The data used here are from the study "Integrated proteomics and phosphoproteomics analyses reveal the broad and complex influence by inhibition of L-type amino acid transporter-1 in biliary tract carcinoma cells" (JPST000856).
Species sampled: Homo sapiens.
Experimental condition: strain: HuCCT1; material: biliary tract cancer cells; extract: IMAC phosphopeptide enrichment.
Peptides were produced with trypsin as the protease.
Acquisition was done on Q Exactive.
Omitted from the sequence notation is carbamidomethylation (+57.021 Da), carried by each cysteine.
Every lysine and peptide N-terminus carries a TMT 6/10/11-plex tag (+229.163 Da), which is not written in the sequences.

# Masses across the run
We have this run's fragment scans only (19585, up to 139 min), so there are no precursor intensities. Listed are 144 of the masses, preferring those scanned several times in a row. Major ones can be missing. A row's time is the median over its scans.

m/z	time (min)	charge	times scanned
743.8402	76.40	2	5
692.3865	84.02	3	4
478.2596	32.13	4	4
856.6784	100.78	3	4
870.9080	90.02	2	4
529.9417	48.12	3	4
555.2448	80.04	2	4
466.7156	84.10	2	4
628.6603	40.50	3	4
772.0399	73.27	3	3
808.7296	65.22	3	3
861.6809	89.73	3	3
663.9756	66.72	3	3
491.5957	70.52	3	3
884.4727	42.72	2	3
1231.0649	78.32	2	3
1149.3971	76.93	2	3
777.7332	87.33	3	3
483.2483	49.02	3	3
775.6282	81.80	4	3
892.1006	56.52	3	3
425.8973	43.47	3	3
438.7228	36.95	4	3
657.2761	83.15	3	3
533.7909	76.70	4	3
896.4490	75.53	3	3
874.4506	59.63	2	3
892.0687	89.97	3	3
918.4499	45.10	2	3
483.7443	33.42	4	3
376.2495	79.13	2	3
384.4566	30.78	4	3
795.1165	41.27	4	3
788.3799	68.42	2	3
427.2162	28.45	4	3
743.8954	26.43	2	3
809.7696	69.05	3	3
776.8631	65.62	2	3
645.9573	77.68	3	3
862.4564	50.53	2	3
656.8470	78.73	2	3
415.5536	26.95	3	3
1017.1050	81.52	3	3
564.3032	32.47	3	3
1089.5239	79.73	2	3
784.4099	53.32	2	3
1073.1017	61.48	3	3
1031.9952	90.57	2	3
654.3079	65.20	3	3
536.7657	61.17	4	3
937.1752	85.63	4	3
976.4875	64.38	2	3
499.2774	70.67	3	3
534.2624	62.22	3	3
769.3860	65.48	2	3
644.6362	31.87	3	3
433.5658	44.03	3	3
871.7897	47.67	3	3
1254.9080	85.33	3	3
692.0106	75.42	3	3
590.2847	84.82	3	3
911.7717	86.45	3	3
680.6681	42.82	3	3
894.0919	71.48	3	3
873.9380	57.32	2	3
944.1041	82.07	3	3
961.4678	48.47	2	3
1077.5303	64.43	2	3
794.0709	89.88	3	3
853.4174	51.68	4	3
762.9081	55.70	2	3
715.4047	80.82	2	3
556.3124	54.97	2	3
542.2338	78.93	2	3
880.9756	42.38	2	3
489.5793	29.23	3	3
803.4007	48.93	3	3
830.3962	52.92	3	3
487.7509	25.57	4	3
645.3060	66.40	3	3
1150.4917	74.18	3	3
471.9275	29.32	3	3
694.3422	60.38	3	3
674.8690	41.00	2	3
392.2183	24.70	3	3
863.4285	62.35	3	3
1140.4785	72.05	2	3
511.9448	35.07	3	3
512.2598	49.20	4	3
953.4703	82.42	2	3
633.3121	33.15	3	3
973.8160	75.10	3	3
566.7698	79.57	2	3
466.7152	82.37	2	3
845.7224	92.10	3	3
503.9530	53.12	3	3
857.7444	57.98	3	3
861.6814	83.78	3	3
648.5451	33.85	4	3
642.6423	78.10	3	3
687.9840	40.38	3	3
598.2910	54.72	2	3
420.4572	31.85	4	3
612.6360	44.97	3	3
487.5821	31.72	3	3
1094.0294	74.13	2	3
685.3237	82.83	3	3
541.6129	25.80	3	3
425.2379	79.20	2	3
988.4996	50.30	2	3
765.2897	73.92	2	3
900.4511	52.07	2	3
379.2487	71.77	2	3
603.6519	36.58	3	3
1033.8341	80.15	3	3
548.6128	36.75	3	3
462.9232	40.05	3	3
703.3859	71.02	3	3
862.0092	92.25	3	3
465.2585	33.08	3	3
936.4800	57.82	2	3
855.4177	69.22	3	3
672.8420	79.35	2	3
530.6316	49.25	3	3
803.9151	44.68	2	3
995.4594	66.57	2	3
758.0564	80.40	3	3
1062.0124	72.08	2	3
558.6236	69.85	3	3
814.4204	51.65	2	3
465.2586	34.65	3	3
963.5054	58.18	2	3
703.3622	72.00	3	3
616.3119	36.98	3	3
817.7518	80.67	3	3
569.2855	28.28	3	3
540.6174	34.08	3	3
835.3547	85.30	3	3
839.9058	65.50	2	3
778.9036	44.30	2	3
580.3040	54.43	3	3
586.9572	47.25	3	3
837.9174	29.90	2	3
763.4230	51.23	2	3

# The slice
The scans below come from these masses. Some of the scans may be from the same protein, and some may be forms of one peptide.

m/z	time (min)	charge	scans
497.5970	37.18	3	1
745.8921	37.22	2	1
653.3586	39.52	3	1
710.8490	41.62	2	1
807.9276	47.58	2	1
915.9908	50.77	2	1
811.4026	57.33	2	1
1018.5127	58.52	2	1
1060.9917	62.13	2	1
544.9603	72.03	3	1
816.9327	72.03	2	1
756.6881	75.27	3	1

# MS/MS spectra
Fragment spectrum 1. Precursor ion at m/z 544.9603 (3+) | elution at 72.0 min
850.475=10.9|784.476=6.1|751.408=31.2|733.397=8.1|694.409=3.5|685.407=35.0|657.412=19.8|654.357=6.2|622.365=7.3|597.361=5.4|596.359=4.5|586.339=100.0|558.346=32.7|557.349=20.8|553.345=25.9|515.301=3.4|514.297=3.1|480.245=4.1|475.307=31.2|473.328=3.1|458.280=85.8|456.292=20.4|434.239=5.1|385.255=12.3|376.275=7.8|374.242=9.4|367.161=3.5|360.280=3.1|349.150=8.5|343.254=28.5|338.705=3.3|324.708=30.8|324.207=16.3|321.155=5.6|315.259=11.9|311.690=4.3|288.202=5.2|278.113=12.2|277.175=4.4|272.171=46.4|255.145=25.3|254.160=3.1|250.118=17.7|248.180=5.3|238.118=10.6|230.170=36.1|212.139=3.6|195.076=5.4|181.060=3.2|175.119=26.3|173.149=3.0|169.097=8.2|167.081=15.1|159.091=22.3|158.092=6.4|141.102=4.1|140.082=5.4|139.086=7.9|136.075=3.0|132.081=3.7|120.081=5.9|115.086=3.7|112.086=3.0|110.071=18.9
Explained peaks: y1 175.119; y2 272.171; y3 385.255; y4 456.292; y5 553.345; y5++ 277.175; b1 343.254; b2 458.280; b3 586.339; b4 685.407; b5 784.476; y1-NH3 158.092; y2-H2O 254.160; y2-NH3 255.145; y6-H3PO4 622.365; y6-H3PO4++ 311.690; y7-H3PO4 751.408; y8-H3PO4 850.475; a1 315.259; a3 558.346; a4 657.412; PA-CO internal 141.102; PA internal 169.097; imm R-NH3 112.086; tag ion 230.170
Ranked matches:
  LDQVVES[+79.9663]PAIPR | 0.90

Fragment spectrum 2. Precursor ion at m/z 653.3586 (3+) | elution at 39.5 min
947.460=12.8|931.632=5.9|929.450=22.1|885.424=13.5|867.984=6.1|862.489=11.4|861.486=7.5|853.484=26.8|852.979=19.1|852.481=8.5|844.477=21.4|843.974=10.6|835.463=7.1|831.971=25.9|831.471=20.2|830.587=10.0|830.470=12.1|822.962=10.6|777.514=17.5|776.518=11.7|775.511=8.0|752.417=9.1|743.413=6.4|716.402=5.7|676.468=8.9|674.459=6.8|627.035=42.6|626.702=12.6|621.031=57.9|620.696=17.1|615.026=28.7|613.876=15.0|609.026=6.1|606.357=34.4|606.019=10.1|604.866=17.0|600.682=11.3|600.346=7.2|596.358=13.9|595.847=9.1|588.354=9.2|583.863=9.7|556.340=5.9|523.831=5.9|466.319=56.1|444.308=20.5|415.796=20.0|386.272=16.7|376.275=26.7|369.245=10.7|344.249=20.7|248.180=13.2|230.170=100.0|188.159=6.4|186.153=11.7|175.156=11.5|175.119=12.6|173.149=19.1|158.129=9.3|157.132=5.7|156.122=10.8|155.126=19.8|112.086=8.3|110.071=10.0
Explained peaks: y1 376.275; y3 830.587; y3++ 415.796; y4 931.632; y4++ 466.319; y5++ 523.831; y6++ 588.354; b1 386.272; b3-H3PO4 556.340; b6-H3PO4 929.450; prec-H3PO4+++ 620.696; imm R-NH3 112.086; tag ion 230.170
Ranked matches:
  RTS[+79.9663]EEDTPKK | 0.60
  RT[+79.9663]SEEDTPKK | 0.35
The doubt is over which residue is modified.

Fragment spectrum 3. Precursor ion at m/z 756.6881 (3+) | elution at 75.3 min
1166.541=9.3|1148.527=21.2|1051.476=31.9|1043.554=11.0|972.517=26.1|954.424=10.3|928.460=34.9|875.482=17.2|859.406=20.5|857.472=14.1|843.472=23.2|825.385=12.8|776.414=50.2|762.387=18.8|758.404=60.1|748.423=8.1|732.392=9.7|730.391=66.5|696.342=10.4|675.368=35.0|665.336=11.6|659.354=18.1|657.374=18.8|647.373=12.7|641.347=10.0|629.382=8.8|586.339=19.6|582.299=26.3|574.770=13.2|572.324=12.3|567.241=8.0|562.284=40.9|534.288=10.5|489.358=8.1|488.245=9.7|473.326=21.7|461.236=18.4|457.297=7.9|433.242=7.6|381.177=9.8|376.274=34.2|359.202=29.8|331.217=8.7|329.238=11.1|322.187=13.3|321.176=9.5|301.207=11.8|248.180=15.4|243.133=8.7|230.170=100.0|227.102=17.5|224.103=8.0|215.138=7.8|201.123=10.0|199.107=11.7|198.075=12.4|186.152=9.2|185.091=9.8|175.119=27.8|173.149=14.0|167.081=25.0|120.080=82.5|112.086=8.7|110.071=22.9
Explained peaks: y1 175.119; y3 359.202; b1 301.207; b2 461.236; b3 562.284; b4 675.368; b5 776.414; b6 875.482; y6-H3PO4 582.299; y7-H3PO4 696.342; y8-H3PO4 825.385; y9-H3PO4 954.424; y10-H3PO4 1051.476; y11-H3PO4 1148.527; y11-H3PO4++ 574.770; b5-H2O 758.404; b6-H2O 857.472; a2 433.242; a3 534.288; a4 647.373; a5 748.423; PS-H2O internal 167.081; PS internal 185.091; PE-CO internal 199.107; TV internal 201.123; TL internal 215.138; PE internal 227.102; PPEEN internal 567.241; imm R-NH3 112.086; imm F 120.080; tag ion 230.170
Ranked matches:
  ACTLTVFPPEENPGS[+79.9663]PSR | 0.98

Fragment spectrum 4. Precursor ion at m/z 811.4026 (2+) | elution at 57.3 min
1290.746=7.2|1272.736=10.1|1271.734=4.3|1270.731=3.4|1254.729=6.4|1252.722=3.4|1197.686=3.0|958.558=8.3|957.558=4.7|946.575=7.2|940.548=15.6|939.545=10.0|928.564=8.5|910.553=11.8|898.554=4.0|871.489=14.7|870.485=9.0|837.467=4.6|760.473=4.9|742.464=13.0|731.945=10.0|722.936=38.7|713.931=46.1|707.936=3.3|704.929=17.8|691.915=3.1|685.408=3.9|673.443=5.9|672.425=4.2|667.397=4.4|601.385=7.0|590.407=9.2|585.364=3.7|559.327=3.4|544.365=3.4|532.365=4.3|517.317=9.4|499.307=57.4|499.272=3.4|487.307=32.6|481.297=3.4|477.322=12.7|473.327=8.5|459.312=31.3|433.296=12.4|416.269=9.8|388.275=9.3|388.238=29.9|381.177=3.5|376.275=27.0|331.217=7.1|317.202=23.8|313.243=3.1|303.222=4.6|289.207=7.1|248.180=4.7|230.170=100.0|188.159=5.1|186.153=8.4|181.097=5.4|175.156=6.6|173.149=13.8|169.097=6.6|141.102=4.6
Explained peaks: y1 376.275; y2 433.296; y3 532.365; b1 331.217; b2 388.238; b3 487.307; y2-NH3 416.269; y4-H3PO4 601.385; y5-H3PO4 672.425; a1 303.222; a3 459.312; tag ion 230.170
Ranked matches:
  TGVPS[+79.9663]TAS[+79.9663]VGK | 0.65
  TGVPST[+79.9663]AS[+79.9663]VGK | 0.30
The doubt is over which residue is modified.

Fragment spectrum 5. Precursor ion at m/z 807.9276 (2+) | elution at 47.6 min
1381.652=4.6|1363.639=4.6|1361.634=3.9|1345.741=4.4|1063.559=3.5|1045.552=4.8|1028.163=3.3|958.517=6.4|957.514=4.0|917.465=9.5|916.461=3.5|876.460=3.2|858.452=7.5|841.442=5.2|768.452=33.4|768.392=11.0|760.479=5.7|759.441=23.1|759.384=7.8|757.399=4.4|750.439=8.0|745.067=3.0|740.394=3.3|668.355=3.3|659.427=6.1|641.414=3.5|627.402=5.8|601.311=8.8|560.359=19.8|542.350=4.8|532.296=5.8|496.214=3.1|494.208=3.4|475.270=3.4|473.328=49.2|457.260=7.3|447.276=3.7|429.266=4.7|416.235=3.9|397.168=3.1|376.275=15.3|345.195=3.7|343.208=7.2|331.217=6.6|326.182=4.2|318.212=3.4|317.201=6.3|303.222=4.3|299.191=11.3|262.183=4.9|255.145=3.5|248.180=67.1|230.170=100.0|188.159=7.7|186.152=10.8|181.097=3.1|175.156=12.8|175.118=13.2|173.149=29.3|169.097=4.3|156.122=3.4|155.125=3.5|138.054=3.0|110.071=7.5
Explained peaks: y1 376.275; y2 473.328; y3 560.359; y4 659.427; y5 760.479; b1 317.201; b3 475.270; b4 532.296; y3-H2O 542.350; y4-H2O 641.414; b3-H2O 457.260; b7-H3PO4 757.399; b8-H3PO4 858.452; b9-H3PO4 957.514; a3 447.276; tag ion 230.170
Ranked matches:
  SGTGAT[+79.9663]ATVSPK | 0.95

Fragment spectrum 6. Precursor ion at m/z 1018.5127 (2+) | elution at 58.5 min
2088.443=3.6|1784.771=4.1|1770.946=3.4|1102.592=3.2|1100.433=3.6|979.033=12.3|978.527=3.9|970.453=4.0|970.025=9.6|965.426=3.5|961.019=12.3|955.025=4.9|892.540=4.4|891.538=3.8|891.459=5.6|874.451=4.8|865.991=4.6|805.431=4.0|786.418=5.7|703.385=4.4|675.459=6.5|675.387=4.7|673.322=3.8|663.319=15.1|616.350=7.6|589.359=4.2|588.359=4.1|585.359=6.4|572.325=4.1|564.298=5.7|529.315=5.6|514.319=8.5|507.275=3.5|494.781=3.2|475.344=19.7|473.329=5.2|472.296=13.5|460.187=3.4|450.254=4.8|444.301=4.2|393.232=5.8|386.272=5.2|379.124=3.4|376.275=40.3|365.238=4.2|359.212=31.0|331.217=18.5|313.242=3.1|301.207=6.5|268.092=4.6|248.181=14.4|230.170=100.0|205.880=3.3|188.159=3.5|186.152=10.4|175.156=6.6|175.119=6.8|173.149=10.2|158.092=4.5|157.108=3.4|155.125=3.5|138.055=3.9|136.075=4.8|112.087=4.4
Explained peaks: y1 376.275; y2 475.344; y4 675.459; y6 891.538; b1 359.212; b2 472.296; b3 529.315; b4 616.350; b5 703.385; b7 891.459; b6-H2O 786.418; a1 331.217; a2 444.301; a4 588.359; a5 675.387; tag ion 230.170
Ranked matches:
  EIGSSTSS[+79.9663]SSETVVK | 0.45
  EIGSSTSSS[+79.9663]SETVVK | 0.40
The doubt is over which residue is modified.

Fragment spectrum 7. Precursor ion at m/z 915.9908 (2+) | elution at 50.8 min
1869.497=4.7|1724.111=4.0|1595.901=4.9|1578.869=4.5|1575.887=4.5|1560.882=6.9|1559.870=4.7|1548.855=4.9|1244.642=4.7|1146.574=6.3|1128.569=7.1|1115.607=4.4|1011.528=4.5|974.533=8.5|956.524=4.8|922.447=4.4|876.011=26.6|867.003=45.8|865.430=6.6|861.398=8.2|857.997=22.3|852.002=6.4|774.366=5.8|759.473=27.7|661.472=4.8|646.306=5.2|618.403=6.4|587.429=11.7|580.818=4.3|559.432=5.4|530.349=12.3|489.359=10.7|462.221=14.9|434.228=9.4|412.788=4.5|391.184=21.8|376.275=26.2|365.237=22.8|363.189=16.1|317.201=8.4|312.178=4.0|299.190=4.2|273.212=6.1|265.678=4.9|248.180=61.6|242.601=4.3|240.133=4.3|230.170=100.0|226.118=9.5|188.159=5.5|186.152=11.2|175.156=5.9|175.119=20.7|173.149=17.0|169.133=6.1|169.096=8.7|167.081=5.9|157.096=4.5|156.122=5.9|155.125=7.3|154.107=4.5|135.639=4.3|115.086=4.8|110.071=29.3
Explained peaks: y1 376.275; y2 489.359; y3 618.403; b1 587.429; b3 759.473; y7-H3PO4 974.533; y9-H3PO4 1146.574; b7-H3PO4 1115.607; b8-H3PO4 1244.642; a1 559.432; prec-H3PO4++ 867.003; tag ion 230.170
Ranked matches:
  KGDS[+79.9663]SAEELK | 0.50
  KGDSS[+79.9663]AEELK | 0.45
The doubt is over which residue is modified.

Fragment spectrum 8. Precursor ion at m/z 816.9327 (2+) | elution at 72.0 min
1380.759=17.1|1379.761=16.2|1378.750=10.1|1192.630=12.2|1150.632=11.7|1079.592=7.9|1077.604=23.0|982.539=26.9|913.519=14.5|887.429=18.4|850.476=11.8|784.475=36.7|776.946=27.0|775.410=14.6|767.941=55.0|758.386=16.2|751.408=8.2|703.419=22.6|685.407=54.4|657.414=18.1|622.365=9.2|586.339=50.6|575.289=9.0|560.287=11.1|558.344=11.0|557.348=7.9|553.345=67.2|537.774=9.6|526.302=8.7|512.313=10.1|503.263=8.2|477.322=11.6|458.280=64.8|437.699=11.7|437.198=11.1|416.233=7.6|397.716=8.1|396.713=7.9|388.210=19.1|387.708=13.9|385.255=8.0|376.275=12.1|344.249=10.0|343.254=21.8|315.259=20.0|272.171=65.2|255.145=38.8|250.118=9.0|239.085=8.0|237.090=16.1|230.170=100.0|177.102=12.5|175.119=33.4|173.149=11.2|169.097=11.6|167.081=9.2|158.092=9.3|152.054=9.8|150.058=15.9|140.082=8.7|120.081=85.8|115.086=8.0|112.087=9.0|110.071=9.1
The same neutral mass as scan 1, at another charge and at about the same time. The peaks in common include that scan's b2, b3, b4, b5, y1, y2, y3 and y5.
Explained peaks: y1 175.119; y2 272.171; y3 385.255; y5 553.345; b1 343.254; b2 458.280; b3 586.339; b4 685.407; b5 784.475; b6 913.519; y1-NH3 158.092; y2-NH3 255.145; y6-H3PO4 622.365; y7-H3PO4 751.408; y8-H3PO4 850.476; y10-H3PO4 1077.604; y11-H3PO4 1192.630; b7-H3PO4 982.539; b8-H3PO4 1079.592; b9-H3PO4 1150.632; a1 315.259; a3 558.344; a4 657.414; prec-H3PO4++ 767.941; PA internal 169.097; imm R-NH3 112.087; tag ion 230.170
Ranked matches:
  LDQVVES[+79.9663]PAIPR | 0.99

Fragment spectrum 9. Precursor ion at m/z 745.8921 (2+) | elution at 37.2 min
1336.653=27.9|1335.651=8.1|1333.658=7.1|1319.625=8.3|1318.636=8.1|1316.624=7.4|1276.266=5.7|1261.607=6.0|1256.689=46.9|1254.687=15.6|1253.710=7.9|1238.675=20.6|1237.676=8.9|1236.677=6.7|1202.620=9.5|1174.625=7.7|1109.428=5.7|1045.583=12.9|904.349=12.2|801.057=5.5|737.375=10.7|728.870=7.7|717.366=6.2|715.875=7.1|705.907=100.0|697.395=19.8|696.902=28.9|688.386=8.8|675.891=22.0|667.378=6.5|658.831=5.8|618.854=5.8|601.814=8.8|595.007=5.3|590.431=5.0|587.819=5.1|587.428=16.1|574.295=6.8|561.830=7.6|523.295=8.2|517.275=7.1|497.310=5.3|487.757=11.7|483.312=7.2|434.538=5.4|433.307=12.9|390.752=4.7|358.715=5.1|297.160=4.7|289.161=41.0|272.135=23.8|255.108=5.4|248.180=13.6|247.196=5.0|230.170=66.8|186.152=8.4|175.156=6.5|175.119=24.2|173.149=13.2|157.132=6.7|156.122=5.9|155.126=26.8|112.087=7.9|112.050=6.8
Explained peaks: y1 175.119; y2 289.161; y4 517.275; y5 574.295; y7 904.349; b1 587.428; b4++ 487.757; b6 1202.620; b6++ 601.814; b7++ 658.831; y2-NH3 272.135; a6 1174.625; prec-H3PO4++ 696.902; prec-NH3++ 737.375; imm R-NH3 112.087; tag ion 230.170
Ranked matches:
  KSY[+79.9663]GVENR | 0.95

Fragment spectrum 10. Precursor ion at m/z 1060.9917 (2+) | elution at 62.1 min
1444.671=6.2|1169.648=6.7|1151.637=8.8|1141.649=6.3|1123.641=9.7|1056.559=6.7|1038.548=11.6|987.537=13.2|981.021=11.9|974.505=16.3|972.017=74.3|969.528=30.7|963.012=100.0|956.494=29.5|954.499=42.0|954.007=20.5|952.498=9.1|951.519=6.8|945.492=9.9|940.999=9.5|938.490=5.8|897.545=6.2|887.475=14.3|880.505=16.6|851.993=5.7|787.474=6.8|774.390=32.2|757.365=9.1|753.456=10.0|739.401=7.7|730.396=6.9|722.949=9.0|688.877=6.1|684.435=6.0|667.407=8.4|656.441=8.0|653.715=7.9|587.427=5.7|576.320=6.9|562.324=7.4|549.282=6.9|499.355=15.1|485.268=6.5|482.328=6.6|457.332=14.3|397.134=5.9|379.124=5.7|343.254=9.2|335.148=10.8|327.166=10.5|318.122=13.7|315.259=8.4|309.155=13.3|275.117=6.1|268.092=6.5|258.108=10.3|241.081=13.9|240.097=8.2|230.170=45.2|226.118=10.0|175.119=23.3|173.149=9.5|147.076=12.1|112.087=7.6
Explained peaks: y1 175.119; y2 335.148; y4 549.282; y6 774.390; y7 887.475; b1 343.254; b2 499.355; b4 684.435; y2-NH3 318.122; y6-NH3 757.365; y8-H3PO4 956.494; b2-NH3 482.328; b4-NH3 667.407; b5-H3PO4 753.456; b7-H3PO4 969.528; b7-H3PO4++ 485.268; a1 315.259; a4 656.441; PQT-H2O internal 309.155; PQT internal 327.166; imm R-NH3 112.087; tag ion 230.170
Ranked matches:
  LRGQS[+79.9663]TDS[+79.9663]LPQTICR | 0.75
  LRGQST[+79.9663]DS[+79.9663]LPQTICR | 0.25
The doubt is over which residue is modified.

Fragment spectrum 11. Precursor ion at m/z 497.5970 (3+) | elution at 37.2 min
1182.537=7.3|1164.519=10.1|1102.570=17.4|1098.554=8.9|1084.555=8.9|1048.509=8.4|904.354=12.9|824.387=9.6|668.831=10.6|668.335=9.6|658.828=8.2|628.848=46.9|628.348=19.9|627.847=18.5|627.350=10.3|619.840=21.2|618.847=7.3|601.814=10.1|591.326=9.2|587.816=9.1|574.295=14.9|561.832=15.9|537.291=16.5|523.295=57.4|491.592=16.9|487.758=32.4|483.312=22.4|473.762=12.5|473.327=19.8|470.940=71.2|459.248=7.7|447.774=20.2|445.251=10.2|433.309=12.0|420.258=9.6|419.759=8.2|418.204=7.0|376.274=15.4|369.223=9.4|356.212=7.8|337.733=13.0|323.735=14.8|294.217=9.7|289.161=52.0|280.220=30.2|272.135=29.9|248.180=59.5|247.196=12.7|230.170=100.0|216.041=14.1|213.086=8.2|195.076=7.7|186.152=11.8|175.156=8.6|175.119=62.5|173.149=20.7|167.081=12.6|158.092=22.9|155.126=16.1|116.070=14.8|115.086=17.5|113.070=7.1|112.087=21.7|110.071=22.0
The same neutral mass as scan 9, in a different charge state and at about the same time. Shared peaks include scan 9's b4++, b6++, y1, y2, y5 and y7.
Explained peaks: y1 175.119; y2 289.161; y3 418.204; y5 574.295; y7 904.354; b1++ 294.217; b2++ 337.733; b3++ 459.248; b4++ 487.758; b5++ 537.291; b6++ 601.814; y1-NH3 158.092; y2-NH3 272.135; prec-H2O+++ 491.592; imm R-NH3 112.087; imm Y(ph) 216.041; tag ion 230.170
Ranked matches:
  KSY[+79.9663]GVENR | 0.99

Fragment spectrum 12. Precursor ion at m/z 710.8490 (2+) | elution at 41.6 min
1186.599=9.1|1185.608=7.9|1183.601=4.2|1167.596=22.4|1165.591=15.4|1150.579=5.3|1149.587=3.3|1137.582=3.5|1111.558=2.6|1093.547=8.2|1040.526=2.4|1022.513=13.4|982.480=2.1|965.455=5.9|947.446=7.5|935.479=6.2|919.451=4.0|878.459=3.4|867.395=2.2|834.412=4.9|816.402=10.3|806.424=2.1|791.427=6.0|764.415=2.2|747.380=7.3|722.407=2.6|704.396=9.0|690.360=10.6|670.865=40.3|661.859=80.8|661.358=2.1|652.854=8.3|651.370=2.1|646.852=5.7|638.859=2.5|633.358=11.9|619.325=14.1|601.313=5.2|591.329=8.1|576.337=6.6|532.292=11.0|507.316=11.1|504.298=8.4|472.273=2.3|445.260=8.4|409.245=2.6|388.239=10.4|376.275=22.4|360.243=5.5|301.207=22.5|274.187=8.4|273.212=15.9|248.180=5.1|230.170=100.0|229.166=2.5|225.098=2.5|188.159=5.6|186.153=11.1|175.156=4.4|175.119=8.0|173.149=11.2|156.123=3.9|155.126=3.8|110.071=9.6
Explained peaks: y1 376.275; y2 507.316; b1 301.207; b2 388.239; b3 445.260; b4 532.292; b5 619.325; b6 690.360; b7 747.380; y3-H3PO4 576.337; y4-H3PO4 633.358; y5-H3PO4 704.396; y6-H3PO4 791.427; y7-H3PO4 878.459; y8-H3PO4 935.479; y9-H3PO4 1022.513; b5-H2O 601.313; b8-H3PO4 816.402; b9-H3PO4 947.446; a1 273.212; a2 360.243; a4 504.298; a5 591.329; prec-H3PO4++ 661.859; tag ion 230.170
Ranked matches:
  ASGSSAGS[+79.9663]MK | 0.99

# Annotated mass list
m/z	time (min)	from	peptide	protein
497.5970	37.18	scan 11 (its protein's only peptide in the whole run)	KSY[+79.9663]GVENR	GPRC5A (rests on one peptide)
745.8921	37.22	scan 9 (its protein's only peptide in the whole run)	KSY[+79.9663]GVENR	GPRC5A (rests on one peptide)
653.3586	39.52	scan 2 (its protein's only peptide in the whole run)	RTS[+79.9663]EEDTPKK (site uncertain)	ING5 (rests on one peptide)
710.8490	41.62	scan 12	ASGSSAGS[+79.9663]MK	FRMD6
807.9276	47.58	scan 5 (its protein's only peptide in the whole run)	SGTGAT[+79.9663]ATVSPK	SETD3 (rests on one peptide)
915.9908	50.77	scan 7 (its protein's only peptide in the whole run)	KGDS[+79.9663]SAEELK (site uncertain)	RPL13 (rests on one peptide)
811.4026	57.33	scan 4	TGVPS[+79.9663]TAS[+79.9663]VGK (site uncertain)	ITPRID2
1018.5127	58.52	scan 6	EIGSSTSS[+79.9663]SSETVVK (site uncertain)	FRMD6
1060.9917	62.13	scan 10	LRGQS[+79.9663]TDS[+79.9663]LPQTICR (site uncertain)	FRMD6
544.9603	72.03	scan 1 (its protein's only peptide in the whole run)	LDQVVES[+79.9663]PAIPR	ANK1 (rests on one peptide)
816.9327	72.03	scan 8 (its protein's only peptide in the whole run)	LDQVVES[+79.9663]PAIPR	ANK1 (rests on one peptide)
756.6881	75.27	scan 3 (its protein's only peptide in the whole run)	ACTLTVFPPEENPGS[+79.9663]PSR	KLHL9 (rests on one peptide)

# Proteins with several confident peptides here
- Scans 6, 10 and 12: 3 peptides of FERM domain-containing protein 6 (FRMD6, Q96NE9). These scans cover residues 368-377 and 503-532 of its 622 residues.